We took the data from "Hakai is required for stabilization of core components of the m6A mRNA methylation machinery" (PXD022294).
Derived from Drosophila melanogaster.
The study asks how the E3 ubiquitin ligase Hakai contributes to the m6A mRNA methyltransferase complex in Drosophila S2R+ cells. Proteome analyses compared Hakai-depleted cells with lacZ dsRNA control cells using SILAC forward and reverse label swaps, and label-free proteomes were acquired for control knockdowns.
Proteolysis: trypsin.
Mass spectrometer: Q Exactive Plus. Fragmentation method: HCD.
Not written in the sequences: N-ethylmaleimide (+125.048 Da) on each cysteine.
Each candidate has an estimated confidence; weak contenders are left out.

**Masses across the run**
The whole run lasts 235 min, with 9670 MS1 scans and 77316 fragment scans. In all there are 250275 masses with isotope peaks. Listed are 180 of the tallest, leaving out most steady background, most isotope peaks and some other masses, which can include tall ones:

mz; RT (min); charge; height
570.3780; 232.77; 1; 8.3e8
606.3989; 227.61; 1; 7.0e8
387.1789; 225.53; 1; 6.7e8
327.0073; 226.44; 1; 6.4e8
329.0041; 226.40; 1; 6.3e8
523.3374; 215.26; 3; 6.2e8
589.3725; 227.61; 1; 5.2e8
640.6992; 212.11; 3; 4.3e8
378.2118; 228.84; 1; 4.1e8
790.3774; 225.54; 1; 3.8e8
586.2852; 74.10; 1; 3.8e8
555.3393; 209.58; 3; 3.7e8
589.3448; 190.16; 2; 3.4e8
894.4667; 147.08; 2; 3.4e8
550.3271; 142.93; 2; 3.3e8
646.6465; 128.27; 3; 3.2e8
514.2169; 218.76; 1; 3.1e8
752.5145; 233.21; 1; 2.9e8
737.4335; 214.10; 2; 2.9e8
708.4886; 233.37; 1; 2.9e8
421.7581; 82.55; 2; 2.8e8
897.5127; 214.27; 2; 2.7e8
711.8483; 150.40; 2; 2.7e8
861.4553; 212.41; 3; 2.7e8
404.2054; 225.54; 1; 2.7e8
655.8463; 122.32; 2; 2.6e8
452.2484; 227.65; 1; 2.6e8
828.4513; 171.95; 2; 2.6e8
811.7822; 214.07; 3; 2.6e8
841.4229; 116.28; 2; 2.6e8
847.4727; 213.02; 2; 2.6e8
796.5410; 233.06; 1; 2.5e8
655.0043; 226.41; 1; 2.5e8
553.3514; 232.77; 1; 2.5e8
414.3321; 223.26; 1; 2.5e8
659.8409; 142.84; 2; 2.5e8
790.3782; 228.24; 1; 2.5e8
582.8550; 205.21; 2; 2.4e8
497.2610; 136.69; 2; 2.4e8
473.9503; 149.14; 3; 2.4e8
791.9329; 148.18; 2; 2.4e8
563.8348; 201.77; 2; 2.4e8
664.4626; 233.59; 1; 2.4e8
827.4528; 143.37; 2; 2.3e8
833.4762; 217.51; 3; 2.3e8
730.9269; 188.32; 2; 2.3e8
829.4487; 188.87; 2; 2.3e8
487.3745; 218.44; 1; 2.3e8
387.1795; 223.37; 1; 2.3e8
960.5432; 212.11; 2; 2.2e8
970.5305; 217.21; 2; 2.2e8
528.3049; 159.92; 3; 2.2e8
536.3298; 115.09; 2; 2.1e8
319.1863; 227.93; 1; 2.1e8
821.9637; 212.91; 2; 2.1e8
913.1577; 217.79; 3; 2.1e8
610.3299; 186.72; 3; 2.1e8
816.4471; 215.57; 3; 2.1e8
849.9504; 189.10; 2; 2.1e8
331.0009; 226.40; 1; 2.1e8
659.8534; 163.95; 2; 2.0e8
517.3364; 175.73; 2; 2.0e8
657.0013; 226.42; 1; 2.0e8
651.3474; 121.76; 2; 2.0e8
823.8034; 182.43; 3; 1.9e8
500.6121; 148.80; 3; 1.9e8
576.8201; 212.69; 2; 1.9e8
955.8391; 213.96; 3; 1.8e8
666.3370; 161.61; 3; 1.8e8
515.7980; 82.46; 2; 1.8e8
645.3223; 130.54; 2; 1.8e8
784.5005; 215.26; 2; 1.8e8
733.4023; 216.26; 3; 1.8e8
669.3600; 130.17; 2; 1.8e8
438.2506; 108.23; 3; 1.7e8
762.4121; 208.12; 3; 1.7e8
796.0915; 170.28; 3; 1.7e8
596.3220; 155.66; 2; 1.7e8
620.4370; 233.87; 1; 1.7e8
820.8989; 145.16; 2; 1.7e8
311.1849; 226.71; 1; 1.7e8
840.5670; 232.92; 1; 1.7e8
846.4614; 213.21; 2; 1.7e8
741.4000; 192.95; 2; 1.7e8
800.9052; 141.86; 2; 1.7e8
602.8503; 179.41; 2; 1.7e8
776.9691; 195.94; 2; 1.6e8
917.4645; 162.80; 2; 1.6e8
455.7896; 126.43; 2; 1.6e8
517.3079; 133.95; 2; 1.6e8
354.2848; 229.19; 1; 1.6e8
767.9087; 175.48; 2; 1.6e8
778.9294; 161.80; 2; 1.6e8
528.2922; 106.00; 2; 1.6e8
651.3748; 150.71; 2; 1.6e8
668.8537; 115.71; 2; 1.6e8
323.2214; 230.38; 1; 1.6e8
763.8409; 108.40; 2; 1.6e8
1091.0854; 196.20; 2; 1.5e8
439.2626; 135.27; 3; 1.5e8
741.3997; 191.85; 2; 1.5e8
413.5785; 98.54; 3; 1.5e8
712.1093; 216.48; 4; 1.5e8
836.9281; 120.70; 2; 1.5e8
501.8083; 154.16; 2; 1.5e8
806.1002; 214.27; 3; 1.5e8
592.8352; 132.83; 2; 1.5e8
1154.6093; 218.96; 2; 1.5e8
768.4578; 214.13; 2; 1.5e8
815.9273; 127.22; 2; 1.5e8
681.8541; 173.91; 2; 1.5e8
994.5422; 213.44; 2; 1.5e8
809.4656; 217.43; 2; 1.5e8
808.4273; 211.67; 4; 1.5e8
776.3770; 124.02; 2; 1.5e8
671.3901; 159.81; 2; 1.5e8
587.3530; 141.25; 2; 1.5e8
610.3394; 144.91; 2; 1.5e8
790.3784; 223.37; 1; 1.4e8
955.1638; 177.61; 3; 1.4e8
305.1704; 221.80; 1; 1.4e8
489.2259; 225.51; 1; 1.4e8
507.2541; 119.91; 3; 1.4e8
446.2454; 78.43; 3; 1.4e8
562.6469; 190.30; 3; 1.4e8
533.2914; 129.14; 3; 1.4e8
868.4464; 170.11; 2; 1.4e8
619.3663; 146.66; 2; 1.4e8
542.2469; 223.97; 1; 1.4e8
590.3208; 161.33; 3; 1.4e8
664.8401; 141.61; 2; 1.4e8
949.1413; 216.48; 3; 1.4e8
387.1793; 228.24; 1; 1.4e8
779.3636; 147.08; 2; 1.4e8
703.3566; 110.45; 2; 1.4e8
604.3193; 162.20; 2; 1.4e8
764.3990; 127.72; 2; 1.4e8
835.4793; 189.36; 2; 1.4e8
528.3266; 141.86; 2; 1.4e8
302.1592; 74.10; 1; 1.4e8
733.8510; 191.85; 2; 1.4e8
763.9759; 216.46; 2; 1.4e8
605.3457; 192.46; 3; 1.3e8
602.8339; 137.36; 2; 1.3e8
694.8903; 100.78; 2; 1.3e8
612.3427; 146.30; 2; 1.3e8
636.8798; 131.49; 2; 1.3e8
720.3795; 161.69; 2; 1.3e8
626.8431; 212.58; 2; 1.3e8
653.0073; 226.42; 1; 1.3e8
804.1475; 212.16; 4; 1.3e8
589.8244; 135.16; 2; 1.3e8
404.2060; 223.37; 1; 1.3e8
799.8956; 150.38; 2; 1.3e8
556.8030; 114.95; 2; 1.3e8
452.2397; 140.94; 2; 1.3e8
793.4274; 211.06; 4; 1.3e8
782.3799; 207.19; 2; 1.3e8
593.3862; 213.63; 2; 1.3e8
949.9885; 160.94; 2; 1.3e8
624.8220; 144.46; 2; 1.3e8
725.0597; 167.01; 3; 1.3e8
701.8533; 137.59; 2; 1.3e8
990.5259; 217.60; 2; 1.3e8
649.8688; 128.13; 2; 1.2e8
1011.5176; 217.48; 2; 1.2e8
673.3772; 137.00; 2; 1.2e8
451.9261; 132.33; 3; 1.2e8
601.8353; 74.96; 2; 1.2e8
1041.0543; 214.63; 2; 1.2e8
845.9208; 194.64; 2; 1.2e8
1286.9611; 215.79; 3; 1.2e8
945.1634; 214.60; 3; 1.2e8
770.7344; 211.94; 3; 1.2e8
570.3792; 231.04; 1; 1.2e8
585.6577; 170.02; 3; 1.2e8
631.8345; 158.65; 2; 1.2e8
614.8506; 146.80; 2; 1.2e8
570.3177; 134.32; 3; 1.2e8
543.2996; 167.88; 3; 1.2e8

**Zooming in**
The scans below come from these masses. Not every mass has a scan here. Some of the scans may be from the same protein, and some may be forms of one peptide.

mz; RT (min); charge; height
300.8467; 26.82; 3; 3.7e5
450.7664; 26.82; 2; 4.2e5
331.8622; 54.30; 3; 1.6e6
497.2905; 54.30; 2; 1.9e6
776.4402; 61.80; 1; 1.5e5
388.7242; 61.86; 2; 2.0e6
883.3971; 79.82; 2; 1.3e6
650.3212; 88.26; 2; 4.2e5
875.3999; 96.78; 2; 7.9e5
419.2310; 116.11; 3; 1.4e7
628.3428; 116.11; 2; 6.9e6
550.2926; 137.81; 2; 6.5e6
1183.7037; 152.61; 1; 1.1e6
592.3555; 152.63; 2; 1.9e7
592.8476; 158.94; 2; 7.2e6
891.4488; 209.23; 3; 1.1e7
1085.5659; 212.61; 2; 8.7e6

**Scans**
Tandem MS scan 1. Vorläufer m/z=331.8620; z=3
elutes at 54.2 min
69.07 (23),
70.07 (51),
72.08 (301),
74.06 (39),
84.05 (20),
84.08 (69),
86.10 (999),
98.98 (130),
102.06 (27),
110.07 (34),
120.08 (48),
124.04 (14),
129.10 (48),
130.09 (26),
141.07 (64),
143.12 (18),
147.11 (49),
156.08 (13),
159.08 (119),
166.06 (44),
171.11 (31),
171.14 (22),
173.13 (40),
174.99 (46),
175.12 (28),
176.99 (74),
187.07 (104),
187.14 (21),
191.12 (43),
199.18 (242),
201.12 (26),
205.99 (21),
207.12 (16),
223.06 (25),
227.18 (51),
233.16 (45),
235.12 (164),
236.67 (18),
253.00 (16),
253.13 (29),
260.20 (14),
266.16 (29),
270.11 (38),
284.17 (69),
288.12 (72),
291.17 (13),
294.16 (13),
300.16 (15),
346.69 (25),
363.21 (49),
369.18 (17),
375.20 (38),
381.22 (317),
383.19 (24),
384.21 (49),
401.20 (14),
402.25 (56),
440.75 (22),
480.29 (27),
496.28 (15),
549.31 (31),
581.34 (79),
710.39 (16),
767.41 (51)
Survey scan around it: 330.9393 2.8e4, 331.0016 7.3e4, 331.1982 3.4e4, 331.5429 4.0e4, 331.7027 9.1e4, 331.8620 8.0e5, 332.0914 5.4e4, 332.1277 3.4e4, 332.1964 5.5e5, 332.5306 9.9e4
Proposed peptide: LIGETVPHK
Probability correct: 0.99
Assigned peaks: 70.07 (Imm-P), 72.08 (Imm-V), 74.06 (y1²⁺), 84.05 (Imm-E-H2O), 84.08 (Imm-K-NH3), 86.10 (Imm-L/I), 102.06 (Imm-E), 110.07 (Imm-H), 129.10 (y1-H2O), 130.09 (y1-NH3), 143.12 (IG-CO internal), 147.11 (y1), 159.08 (GE-CO internal), 171.11 (IG internal), 173.13 (TV-CO internal), 187.07 (GE internal), 191.12 (y3²⁺), 199.18 (a2), 201.12 (TV internal), 207.12 (PH-CO internal), 227.18 (b2), 235.12 (PH internal), 266.16 (y2-H2O), 270.11 (GET-H2O internal), 284.17 (y2), 288.12 (GET internal), 291.17 (y5²⁺), 300.16 (IGE internal), 346.69 (y6-H2O²⁺), 363.21 (y3-H2O), 375.20 (y7-H2O²⁺), 381.22 (y3), 384.21 (y7²⁺), 401.20 (IGET internal), 440.75 (y8²⁺), 480.29 (y4), 496.28 (b5-H2O), 581.34 (y5), 710.39 (y6), 767.41 (y7)

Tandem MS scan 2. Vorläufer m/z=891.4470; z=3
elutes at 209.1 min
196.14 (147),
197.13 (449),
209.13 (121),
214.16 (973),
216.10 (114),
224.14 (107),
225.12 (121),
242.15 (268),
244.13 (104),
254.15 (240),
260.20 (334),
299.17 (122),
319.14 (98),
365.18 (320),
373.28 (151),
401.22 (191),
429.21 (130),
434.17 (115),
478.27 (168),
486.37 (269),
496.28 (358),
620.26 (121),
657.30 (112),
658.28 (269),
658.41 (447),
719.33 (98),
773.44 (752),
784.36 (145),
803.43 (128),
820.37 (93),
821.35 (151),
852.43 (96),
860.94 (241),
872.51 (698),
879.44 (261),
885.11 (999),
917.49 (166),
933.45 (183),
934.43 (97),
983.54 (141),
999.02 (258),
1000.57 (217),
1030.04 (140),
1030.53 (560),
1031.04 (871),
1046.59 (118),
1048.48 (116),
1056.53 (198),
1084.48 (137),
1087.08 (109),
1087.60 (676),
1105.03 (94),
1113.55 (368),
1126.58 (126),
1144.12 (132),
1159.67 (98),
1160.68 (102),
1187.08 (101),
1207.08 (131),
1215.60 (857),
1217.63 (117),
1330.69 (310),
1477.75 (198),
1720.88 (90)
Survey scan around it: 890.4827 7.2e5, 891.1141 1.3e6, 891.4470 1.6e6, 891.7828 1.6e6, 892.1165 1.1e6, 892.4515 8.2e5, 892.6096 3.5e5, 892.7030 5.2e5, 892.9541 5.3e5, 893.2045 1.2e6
Proposed peptide: QIGFNDYIDKFNESQVDGDLLLK at M+1
Probability correct: 0.99
Assigned peaks: 214.16 (a2), 216.10 (SQ internal), 224.14 (b2-H2O), 225.12 (b2-NH3), 242.15 (b2), 244.13 (DK internal), 260.20 (y2), 299.17 (b3), 319.14 (GFN internal), 373.28 (y3), 429.21 (b4-NH3), 434.17 (GFND internal), 486.37 (y4), 657.30 (b6-H2O), 658.28 (b6-NH3), 658.41 (y6), 773.44 (y7), 784.36 (b13-NH3²⁺), 803.43 (y14²⁺), 820.37 (b7-H2O), 821.35 (b7-NH3), 852.43 (y15-NH3²⁺), 860.94 (y15²⁺), 872.51 (y8), 885.11 (precursor-H2O³⁺), 917.49 (y16²⁺), 933.45 (b8-H2O), 934.43 (b8-NH3), 983.54 (y9-NH3), 999.02 (y17²⁺), 1000.57 (y9), 1048.48 (b9-H2O), 1056.53 (y18²⁺), 1084.48 (b19-H2O²⁺), 1087.60 (y10), 1105.03 (y19-NH3²⁺), 1113.55 (y19²⁺), 1187.08 (y20²⁺), 1207.08 (y21-NH3²⁺), 1215.60 (y21²⁺), 1330.69 (y12), 1477.75 (y13), 1720.88 (y15)

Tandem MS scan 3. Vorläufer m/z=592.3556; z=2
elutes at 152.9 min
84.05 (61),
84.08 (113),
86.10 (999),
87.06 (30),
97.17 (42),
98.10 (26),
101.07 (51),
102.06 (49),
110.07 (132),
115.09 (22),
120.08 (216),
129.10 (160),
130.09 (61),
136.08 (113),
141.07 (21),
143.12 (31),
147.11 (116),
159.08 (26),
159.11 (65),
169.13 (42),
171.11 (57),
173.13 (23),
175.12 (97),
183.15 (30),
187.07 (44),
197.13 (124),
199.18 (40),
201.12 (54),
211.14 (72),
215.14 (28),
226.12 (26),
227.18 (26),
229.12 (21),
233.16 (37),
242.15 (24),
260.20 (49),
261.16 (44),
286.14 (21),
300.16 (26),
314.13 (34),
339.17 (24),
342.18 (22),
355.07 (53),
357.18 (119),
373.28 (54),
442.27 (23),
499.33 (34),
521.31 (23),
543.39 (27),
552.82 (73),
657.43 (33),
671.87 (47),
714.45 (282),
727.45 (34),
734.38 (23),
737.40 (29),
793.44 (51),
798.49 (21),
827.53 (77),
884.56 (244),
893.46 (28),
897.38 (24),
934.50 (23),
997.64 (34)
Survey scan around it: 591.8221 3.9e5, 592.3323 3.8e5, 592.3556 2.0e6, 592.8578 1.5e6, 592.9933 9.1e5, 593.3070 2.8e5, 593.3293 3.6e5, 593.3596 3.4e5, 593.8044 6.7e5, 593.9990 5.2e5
Proposed peptide: ADIGIGNGILLK
Probability correct: 0.99
Assigned peaks: 84.08 (Imm-K-NH3), 86.10 (Imm-L/I), 87.06 (Imm-N), 129.10 (y1-H2O), 130.09 (y1-NH3), 143.12 (IG-CO internal), 147.11 (y1), 159.08 (a2), 171.11 (IG internal), 187.07 (b2), 199.18 (IL-CO internal), 201.12 (DI-CO internal), 227.18 (IL internal), 229.12 (DI internal), 260.20 (y2), 286.14 (DIG internal), 300.16 (b3), 339.17 (b4-H2O), 342.18 (GIGN internal), 357.18 (b4), 373.28 (y3), 499.33 (y10²⁺), 543.39 (y5), 657.43 (y6), 714.45 (y7), 827.53 (y8), 884.56 (y9), 997.64 (y10)

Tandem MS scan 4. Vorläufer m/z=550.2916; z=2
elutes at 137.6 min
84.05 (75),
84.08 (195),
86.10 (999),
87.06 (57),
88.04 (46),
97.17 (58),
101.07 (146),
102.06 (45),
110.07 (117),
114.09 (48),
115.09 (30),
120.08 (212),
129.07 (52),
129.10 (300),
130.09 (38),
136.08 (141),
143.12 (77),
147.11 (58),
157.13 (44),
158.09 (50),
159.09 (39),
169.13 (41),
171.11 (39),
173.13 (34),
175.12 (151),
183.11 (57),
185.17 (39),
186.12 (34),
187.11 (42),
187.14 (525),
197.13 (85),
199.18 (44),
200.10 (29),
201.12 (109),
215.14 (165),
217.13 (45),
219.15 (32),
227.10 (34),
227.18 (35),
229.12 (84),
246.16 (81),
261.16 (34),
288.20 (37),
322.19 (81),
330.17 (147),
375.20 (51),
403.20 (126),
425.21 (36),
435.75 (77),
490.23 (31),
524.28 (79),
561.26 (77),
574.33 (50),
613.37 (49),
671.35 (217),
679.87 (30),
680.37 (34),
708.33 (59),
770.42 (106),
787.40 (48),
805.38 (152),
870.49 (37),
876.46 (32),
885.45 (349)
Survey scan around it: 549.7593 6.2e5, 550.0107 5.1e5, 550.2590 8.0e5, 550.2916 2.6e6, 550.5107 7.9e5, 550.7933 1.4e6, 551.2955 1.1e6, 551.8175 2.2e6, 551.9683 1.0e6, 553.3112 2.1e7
Proposed peptide: TLDVFVSYR
Probability correct: 0.99
Assigned peaks: 86.10 (Imm-L/I), 88.04 (Imm-D), 120.08 (Imm-F), 136.08 (Imm-Y), 158.09 (y1-NH3), 175.12 (y1), 187.11 (VS internal), 187.14 (a2), 197.13 (b2-H2O), 201.12 (LD-CO internal), 215.14 (b2), 229.12 (LD internal), 330.17 (b3), 425.21 (y3), 524.28 (y4), 671.35 (y5), 770.42 (y6), 885.45 (y7)

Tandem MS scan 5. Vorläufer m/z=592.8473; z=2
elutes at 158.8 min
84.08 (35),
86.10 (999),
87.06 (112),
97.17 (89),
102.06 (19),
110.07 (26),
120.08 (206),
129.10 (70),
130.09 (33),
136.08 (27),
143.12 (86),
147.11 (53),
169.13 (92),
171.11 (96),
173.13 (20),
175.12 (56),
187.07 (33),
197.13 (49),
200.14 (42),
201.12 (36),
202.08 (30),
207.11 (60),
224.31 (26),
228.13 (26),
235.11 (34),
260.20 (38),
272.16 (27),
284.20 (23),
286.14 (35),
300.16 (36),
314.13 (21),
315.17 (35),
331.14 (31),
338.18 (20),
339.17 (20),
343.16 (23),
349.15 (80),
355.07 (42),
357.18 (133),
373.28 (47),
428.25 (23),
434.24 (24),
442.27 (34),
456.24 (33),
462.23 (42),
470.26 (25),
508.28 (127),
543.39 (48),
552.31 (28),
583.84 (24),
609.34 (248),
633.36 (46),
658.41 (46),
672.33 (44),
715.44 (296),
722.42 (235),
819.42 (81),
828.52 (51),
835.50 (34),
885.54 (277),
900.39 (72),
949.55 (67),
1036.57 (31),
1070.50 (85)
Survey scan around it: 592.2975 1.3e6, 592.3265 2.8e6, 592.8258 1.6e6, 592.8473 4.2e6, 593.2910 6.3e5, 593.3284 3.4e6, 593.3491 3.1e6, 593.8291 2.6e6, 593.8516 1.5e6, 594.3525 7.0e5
Relative to scan 3, the neutral mass is about 0.98 Da heavier. Shared peaks include that scan's b2, b3, b4, y1, y2, y3 and y5. Shifted by that mass: that scan's y6 to 658.41, y7 to 715.44, y8 to 828.52, y9 to 885.54.
Proposed peptide: ADIGIGN[Deamidated]GILLK
Probability correct: 0.99
Assigned peaks: 84.08 (Imm-K-NH3), 86.10 (Imm-L/I), 129.10 (y1-H2O), 130.09 (y1-NH3), 143.12 (IG-CO internal), 147.11 (y1), 171.11 (IG internal), 187.07 (b2), 228.13 (GIG internal), 260.20 (y2), 272.16 (a3), 284.20 (IGI internal), 286.14 (DIG internal), 300.16 (b3), 339.17 (b4-H2O), 343.16 (GIGN[Deamidated] internal), 357.18 (b4), 373.28 (y3), 442.27 (a5), 470.26 (b5), 543.39 (y5), 583.84 (precursor-H2O²⁺), 658.41 (y6), 715.44 (y7), 828.52 (y8), 885.54 (y9)

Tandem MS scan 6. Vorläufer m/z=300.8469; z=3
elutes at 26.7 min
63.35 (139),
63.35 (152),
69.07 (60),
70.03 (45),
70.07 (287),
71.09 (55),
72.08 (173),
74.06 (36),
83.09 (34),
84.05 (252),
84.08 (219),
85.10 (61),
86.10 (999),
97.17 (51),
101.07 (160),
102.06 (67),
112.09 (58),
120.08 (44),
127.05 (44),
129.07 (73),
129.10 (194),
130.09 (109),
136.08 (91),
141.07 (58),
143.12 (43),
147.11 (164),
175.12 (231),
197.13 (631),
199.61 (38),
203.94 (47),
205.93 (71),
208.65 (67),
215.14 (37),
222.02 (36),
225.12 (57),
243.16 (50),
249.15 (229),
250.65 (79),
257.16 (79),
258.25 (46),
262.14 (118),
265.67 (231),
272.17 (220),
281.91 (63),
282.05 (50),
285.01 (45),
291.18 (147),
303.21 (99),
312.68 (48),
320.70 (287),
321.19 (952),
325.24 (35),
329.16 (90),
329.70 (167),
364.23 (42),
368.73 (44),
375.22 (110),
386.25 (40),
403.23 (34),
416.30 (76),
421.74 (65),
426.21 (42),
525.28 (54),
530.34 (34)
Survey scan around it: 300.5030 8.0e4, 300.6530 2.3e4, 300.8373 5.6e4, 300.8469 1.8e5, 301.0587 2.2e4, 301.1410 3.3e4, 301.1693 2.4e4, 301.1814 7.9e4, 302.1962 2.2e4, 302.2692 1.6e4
Proposed peptide: ELQNLKR
Probability correct: 0.90
Assigned peaks: 84.05 (Imm-E-H2O), 84.08 (Imm-K-NH3), 86.10 (Imm-L/I), 101.07 (Imm-Q), 102.06 (a1), 112.09 (Imm-R-NH3), 175.12 (y1), 208.65 (y3²⁺), 215.14 (a2), 225.12 (b2-H2O), 257.16 (y4-NH3²⁺), 265.67 (y4²⁺), 303.21 (y2), 321.19 (y5-NH3²⁺), 329.70 (y5²⁺), 386.25 (y6²⁺), 416.30 (y3), 530.34 (y4)

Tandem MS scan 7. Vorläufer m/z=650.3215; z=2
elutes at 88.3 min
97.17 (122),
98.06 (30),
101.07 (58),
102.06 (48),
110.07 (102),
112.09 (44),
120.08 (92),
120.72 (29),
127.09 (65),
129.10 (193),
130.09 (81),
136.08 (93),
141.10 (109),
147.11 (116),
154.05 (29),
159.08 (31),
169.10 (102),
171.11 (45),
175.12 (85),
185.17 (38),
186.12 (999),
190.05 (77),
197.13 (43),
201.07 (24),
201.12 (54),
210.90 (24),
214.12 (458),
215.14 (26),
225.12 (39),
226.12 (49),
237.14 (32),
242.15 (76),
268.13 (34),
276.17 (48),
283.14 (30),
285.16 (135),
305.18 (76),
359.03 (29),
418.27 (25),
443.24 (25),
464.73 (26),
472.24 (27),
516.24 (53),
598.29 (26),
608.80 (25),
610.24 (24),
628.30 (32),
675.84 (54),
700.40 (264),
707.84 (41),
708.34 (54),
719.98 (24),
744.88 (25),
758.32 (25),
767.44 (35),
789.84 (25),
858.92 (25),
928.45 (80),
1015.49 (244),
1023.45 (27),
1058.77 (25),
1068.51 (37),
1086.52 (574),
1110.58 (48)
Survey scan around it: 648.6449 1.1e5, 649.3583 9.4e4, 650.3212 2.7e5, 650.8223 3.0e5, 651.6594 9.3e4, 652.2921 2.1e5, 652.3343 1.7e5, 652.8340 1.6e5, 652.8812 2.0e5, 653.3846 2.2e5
Proposed peptide: NVASCPNAIASK
Probability correct: 0.99
Assigned peaks: 129.10 (y1-H2O), 130.09 (y1-NH3), 147.11 (y1), 159.08 (AS internal), 171.11 (VA internal), 186.12 (a2), 214.12 (b2), 268.13 (b3-NH3), 283.14 (PNA internal), 285.16 (b3), 305.18 (y3), 418.27 (y4), 464.73 (y8²⁺), 700.40 (y7), 928.45 (y8), 1015.49 (y9), 1068.51 (y10-H2O), 1086.52 (y10)

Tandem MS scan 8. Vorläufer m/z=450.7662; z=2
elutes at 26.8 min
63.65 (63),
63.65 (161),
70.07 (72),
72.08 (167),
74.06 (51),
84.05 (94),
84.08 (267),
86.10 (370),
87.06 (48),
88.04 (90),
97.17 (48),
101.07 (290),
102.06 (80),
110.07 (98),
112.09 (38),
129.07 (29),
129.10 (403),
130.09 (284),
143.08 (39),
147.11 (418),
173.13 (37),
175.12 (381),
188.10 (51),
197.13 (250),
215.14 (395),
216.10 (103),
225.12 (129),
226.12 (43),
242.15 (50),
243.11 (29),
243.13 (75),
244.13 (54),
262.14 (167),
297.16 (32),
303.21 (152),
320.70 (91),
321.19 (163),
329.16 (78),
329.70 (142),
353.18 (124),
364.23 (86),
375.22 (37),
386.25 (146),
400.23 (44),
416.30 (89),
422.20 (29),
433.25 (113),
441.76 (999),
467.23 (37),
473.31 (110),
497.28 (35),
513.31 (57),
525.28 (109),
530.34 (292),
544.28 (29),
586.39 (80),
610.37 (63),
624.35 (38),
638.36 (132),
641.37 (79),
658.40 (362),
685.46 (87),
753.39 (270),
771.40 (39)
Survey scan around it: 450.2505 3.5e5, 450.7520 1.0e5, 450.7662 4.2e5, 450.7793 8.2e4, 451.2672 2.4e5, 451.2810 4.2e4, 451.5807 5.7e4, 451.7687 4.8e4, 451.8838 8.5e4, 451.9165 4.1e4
Same neutral mass as scan 6, at another charge and at about the same time. Shared peaks include that scan's y1, y2, y3, y4, y5²⁺ and y6²⁺.
Proposed peptide: ELQNLKR
Probability correct: 0.98
Assigned peaks: 84.05 (Imm-E-H2O), 84.08 (Imm-K-NH3), 86.10 (Imm-L/I), 87.06 (Imm-N), 101.07 (Imm-Q), 102.06 (a1), 112.09 (Imm-R-NH3), 175.12 (y1), 215.14 (a2), 225.12 (b2-H2O), 242.15 (LQ internal), 243.11 (QN internal), 243.13 (b2), 303.21 (y2), 321.19 (y5-NH3²⁺), 329.70 (y5²⁺), 353.18 (b3-H2O), 386.25 (y6²⁺), 416.30 (y3), 441.76 (precursor-H2O²⁺), 467.23 (b4-H2O), 513.31 (y4-NH3), 530.34 (y4), 641.37 (y5-NH3), 658.40 (y5)

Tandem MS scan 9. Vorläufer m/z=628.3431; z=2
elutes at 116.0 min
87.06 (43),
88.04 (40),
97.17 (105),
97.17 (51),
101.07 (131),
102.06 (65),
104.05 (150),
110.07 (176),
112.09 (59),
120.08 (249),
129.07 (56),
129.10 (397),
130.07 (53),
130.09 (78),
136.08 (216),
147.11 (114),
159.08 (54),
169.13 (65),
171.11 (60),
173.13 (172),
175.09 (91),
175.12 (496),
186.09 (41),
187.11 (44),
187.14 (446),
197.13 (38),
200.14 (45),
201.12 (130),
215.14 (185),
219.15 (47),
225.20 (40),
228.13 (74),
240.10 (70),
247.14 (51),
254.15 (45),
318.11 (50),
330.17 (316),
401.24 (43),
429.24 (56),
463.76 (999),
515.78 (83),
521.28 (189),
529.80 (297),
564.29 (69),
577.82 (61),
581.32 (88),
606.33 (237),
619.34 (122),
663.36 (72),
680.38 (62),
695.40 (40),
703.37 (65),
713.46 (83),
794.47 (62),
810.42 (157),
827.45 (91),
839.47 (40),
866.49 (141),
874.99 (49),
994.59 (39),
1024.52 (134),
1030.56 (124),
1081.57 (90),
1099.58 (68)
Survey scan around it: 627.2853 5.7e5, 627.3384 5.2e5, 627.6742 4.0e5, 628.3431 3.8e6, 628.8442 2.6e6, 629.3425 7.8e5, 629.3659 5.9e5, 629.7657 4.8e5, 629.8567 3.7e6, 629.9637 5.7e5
Compared with scan 4, the neutral mass is about 156.10 Da heavier. Shared peaks include that scan's b2, b3 and y1. Moved by the same mass: that scan's y3 to 581.32 (y4 here), y4 to 680.38 (y5 here), y5 to 827.45 (y6 here).
Proposed peptide: TLDVFVSYRR
Probability correct: 0.99
Assigned peaks: 88.04 (Imm-D), 112.09 (Imm-R-NH3), 120.08 (Imm-F), 136.08 (Imm-Y), 175.12 (y1), 187.11 (VS internal), 187.14 (a2), 197.13 (b2-H2O), 215.14 (b2), 219.15 (VF-CO internal), 247.14 (VF internal), 330.17 (b3), 401.24 (a4), 429.24 (b4), 463.76 (y7²⁺), 521.28 (y8²⁺), 564.29 (y4-NH3), 577.82 (y9²⁺), 581.32 (y4), 619.34 (precursor-H2O²⁺), 663.36 (y5-NH3), 680.38 (y5), 810.42 (y6-NH3), 827.45 (y6), 1024.52 (y8-NH3), 1081.57 (b9)

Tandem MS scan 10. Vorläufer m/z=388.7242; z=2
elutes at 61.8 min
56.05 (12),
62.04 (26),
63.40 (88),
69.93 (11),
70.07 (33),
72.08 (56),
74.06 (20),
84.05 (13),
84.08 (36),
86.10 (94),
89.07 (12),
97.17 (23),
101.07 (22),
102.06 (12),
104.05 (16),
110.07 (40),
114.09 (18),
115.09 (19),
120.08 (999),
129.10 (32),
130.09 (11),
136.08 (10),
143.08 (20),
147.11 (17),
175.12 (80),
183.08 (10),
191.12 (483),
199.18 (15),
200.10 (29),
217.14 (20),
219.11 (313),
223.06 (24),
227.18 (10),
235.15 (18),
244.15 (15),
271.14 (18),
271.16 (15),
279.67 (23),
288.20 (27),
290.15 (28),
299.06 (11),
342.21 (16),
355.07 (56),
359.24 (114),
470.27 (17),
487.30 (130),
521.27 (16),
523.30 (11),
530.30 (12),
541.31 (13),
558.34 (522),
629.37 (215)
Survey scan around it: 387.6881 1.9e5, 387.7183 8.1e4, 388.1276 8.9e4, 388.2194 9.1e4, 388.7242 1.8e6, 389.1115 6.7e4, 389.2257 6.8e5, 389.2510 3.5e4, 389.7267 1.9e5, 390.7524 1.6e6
Proposed peptide: FAAQALR
Probability correct: 0.99
Assigned peaks: 84.05 (Imm-Q-NH3), 86.10 (Imm-L/I), 101.07 (Imm-Q), 115.09 (AA-CO internal), 120.08 (Imm-F), 143.08 (AA internal), 175.12 (y1), 191.12 (a2), 200.10 (AQ internal), 219.11 (b2), 244.15 (y4²⁺), 271.14 (AAQ internal), 271.16 (y5-NH3²⁺), 279.67 (y5²⁺), 288.20 (y2), 290.15 (b3), 342.21 (y3-NH3), 359.24 (y3), 470.27 (y4-NH3), 487.30 (y4), 541.31 (y5-NH3), 558.34 (y5), 629.37 (y6)

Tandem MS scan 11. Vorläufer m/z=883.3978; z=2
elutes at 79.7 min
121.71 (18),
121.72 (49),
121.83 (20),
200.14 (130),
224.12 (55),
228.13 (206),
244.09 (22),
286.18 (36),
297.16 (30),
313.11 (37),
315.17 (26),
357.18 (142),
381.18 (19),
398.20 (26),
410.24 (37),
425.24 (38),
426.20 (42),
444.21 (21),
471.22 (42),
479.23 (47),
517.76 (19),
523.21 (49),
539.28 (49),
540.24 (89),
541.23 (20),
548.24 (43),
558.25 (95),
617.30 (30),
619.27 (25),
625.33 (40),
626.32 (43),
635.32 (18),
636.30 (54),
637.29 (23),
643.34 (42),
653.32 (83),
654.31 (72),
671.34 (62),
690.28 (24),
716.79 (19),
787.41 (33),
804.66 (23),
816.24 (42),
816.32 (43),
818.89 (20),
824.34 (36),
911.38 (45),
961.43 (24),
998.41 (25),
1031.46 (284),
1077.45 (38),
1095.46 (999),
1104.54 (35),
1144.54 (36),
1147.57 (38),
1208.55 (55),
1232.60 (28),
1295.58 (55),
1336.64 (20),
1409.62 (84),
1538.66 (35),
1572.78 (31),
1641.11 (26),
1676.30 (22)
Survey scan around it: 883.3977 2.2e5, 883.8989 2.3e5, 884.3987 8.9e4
Proposed peptide: NLENSLPSSSEENM[Oxidation]AK
Probability correct: 0.99
Assigned peaks: 200.14 (a2), 228.13 (b2), 244.09 (EN internal), 297.16 (NSL-H2O internal), 315.17 (NSL internal), 357.18 (b3), 444.21 (LENS internal), 471.22 (b4), 479.23 (y4), 540.24 (b5-H2O), 541.23 (b5-NH3), 548.24 (y10²⁺), 558.25 (b5), 643.34 (a6), 653.32 (b6-H2O), 654.31 (b6-NH3), 671.34 (b6), 824.34 (y7), 911.38 (y8), 998.41 (y9), 1031.46 (y10-CH4SO), 1077.45 (y10-H2O), 1095.46 (y10), 1144.54 (y11-CH4SO), 1208.55 (y11), 1295.58 (y12), 1409.62 (y13), 1538.66 (y14)

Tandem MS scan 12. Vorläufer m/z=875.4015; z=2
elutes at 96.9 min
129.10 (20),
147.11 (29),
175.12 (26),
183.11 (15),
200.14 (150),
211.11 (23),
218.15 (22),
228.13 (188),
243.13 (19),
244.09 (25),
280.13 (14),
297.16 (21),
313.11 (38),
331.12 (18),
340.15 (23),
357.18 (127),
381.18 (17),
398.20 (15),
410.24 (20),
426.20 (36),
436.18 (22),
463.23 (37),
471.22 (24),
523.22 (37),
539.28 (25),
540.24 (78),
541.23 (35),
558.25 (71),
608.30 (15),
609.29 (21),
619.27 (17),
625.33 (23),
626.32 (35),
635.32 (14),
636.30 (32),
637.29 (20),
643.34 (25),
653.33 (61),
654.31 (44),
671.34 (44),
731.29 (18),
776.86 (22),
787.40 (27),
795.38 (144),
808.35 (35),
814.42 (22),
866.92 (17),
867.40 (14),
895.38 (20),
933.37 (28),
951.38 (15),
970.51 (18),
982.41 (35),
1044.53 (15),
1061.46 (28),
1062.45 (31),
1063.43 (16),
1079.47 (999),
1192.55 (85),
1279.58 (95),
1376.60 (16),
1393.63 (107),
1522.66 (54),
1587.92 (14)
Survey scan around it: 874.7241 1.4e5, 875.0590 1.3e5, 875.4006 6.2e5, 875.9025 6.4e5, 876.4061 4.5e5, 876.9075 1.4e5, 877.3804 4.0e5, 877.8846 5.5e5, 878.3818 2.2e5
Compared with scan 11, the neutral mass is about 15.99 Da lighter. Shared peaks include that scan's b2, b3, b4, b5 and b6. Shifted by that mass: scan 11's y4 to 463.23, y7 to 808.35, y8 to 895.38, y9 to 982.41, y10 to 1079.47.
Proposed peptide: NLENSLPSSSEENMAK
Probability correct: 0.99
Assigned peaks: 129.10 (y1-H2O), 147.11 (y1), 200.14 (a2), 211.11 (b2-NH3), 218.15 (y2), 228.13 (b2), 243.13 (LE internal), 244.09 (EN internal), 313.11 (ENS-H2O internal), 331.12 (ENS internal), 340.15 (b3-NH3), 357.18 (b3), 463.23 (y4), 471.22 (b4), 540.24 (y10²⁺), 541.23 (b5-NH3), 558.25 (b5), 643.34 (a6), 653.33 (b6-H2O), 654.31 (b6-NH3), 671.34 (b6), 808.35 (y7), 895.38 (y8), 982.41 (y9), 1061.46 (y10-H2O), 1062.45 (y10-NH3), 1079.47 (y10), 1192.55 (y11), 1279.58 (y12), 1376.60 (y13-NH3), 1393.63 (y13), 1522.66 (y14)

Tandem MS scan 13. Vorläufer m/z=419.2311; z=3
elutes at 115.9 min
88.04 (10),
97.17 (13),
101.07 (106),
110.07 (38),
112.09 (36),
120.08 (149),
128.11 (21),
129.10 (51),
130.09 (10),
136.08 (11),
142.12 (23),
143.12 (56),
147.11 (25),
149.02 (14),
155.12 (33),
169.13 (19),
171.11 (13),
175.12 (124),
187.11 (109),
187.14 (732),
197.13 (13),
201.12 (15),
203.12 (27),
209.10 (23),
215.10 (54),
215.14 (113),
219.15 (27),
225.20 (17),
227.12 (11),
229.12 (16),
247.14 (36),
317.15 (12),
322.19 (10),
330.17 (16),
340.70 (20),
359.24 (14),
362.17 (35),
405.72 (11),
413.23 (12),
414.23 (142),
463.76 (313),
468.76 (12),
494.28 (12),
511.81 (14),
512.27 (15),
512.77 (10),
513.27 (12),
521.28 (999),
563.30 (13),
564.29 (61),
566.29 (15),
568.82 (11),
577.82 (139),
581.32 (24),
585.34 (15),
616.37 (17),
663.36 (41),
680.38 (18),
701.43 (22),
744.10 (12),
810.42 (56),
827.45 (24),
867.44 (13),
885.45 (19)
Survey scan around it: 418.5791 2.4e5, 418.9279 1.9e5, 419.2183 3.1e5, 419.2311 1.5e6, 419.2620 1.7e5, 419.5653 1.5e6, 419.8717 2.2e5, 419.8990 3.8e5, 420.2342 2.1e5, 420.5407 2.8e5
The same neutral mass as scan 9, in a different charge state and at about the same time. Recurring here: that scan's b3, y1, y4, y5, y6, y7²⁺, y8²⁺ and y9²⁺.
Proposed peptide: TLDVFVSYRR
Probability correct: 0.99
Assigned peaks: 88.04 (Imm-D), 112.09 (Imm-R-NH3), 120.08 (Imm-F), 136.08 (Imm-Y), 175.12 (y1), 187.11 (VS internal), 187.14 (a2), 197.13 (b2-H2O), 201.12 (LD-CO internal), 215.10 (DV internal), 215.14 (b2), 219.15 (VF-CO internal), 229.12 (LD internal), 247.14 (VF internal), 330.17 (b3), 340.70 (y5²⁺), 362.17 (DVF internal), 405.72 (y6-NH3²⁺), 413.23 (precursor-H2O³⁺), 414.23 (y6²⁺), 463.76 (y7²⁺), 494.28 (y3), 512.27 (y8-H2O²⁺), 512.77 (y8-NH3²⁺), 513.27 (y8-NH3²⁺ M+1), 521.28 (y8²⁺), 563.30 (y4-H2O), 564.29 (y4-NH3), 568.82 (y9-H2O²⁺), 577.82 (y9²⁺), 581.32 (y4), 663.36 (y5-NH3), 680.38 (y5), 810.42 (y6-NH3), 827.45 (y6)

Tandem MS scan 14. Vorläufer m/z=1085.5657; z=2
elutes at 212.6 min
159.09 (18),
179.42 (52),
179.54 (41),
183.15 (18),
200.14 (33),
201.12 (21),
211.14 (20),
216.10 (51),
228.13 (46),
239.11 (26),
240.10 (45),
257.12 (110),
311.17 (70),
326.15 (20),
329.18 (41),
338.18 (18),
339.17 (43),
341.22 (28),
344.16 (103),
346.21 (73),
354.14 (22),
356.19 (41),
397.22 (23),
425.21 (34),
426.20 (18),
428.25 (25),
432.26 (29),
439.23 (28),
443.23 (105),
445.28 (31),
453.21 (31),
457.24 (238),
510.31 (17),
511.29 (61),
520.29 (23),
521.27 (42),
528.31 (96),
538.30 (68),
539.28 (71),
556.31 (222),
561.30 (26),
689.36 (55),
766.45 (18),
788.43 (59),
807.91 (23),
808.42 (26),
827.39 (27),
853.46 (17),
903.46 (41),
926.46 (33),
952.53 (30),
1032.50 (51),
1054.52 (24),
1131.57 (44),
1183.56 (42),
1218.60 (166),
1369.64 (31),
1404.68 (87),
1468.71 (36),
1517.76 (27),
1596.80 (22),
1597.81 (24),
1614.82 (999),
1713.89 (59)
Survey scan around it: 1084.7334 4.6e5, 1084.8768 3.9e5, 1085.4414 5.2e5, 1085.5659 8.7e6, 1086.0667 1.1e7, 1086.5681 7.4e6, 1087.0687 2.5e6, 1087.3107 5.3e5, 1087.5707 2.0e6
Proposed peptide: LSQQVPLWSVEDVQEWVK
Probability correct: 0.99
Assigned peaks: 159.09 (Imm-W), 183.15 (PL-CO internal), 200.14 (QV-CO internal), 201.12 (b2), 211.14 (PL internal), 216.10 (SQ internal), 228.13 (QV internal), 257.12 (QQ internal), 311.17 (b3-H2O), 326.15 (SQQ-H2O internal), 329.18 (b3), 344.16 (SQQ internal), 356.19 (QQV internal), 397.22 (PLW internal), 432.26 (y3), 439.23 (b4-H2O), 443.23 (SQQV internal), 457.24 (b4), 528.31 (a5), 538.30 (b5-H2O), 539.28 (b5-NH3), 556.31 (b5), 561.30 (y4), 689.36 (y5), 766.45 (b7), 788.43 (y6), 807.91 (y13²⁺), 808.42 (y13²⁺ M+1), 903.46 (y7), 952.53 (b8), 1032.50 (y8), 1131.57 (y9), 1218.60 (y10), 1404.68 (y11), 1517.76 (y12), 1596.80 (y13-H2O), 1597.81 (y13-H2O M+1), 1614.82 (y13), 1713.89 (y14)

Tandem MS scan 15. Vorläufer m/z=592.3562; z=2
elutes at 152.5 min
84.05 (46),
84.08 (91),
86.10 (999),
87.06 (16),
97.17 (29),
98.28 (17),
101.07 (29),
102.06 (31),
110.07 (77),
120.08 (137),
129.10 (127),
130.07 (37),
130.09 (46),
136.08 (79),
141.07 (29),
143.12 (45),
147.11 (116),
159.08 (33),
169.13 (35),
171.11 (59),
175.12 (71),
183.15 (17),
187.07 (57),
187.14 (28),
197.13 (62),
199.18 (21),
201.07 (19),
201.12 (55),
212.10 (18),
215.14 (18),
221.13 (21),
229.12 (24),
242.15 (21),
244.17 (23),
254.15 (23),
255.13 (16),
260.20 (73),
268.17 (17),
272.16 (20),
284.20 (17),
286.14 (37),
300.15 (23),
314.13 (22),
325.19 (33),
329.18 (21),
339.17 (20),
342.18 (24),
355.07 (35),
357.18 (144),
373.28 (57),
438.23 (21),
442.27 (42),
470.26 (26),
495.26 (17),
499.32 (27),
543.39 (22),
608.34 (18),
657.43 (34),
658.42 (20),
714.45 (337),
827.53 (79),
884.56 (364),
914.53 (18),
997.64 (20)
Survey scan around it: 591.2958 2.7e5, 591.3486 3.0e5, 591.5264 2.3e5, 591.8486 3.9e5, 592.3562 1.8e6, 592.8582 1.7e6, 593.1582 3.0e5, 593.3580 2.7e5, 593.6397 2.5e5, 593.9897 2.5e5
Same precursor as scan 3 and at about the same time. Shared peaks include scan 3's y3, y5, y6, y7, y8, y9, y10 and y10²⁺.
Proposed peptide: ADIGIGNGILLK
Probability correct: 0.99
Assigned peaks: 84.08 (Imm-K-NH3), 86.10 (Imm-L/I), 87.06 (Imm-N), 129.10 (y1-H2O), 130.09 (y1-NH3), 143.12 (IG-CO internal), 147.11 (y1), 159.08 (a2), 171.11 (IG internal), 187.07 (b2), 201.12 (DI-CO internal), 229.12 (DI internal), 260.20 (y2), 272.16 (a3), 284.20 (IGI internal), 286.14 (DIG internal), 300.15 (b3), 329.18 (a4), 339.17 (b4-H2O), 342.18 (GIGN internal), 357.18 (b4), 373.28 (y3), 442.27 (a5), 470.26 (b5), 499.32 (y10²⁺), 543.39 (y5), 657.43 (y6), 714.45 (y7), 827.53 (y8), 884.56 (y9), 997.64 (y10)

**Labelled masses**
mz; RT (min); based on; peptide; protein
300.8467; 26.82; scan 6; ELQNLKR; Sarm
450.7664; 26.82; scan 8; ELQNLKR; Sarm
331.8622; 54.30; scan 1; LIGETVPHK; Sarm
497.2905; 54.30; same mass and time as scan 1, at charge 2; LIGETVPHK; Sarm
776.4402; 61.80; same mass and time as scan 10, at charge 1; FAAQALR; Sarm
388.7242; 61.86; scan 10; FAAQALR; Sarm
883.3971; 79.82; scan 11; NLENSLPSSSEENM[Oxidation]AK; Sarm
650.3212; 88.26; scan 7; NVASCPNAIASK; Sarm
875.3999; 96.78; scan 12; NLENSLPSSSEENMAK; Sarm
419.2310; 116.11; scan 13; TLDVFVSYRR; Sarm
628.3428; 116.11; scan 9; TLDVFVSYRR; Sarm
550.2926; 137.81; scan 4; TLDVFVSYR; Sarm
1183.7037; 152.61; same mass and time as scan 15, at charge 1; ADIGIGNGILLK; Sarm
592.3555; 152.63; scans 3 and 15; ADIGIGNGILLK; Sarm
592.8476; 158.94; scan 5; ADIGIGN[Deamidated]GILLK; Sarm
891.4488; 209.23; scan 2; QIGFNDYIDKFNESQVDGDLLLK at M+1; Sarm
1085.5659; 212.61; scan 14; LSQQVPLWSVEDVQEWVK; Sarm

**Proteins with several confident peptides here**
- Scans 1, 2, 3, 4, 5, 6, 7, 8, 9, 10, 11, 12, 13, 14 and 15: 10 peptides of NAD(+) hydrolase sarm1 (Sarm, Q6IDD9). These scans cover residues 655-723, 731-742, 747-753 and 822-847 of its 1360 residues.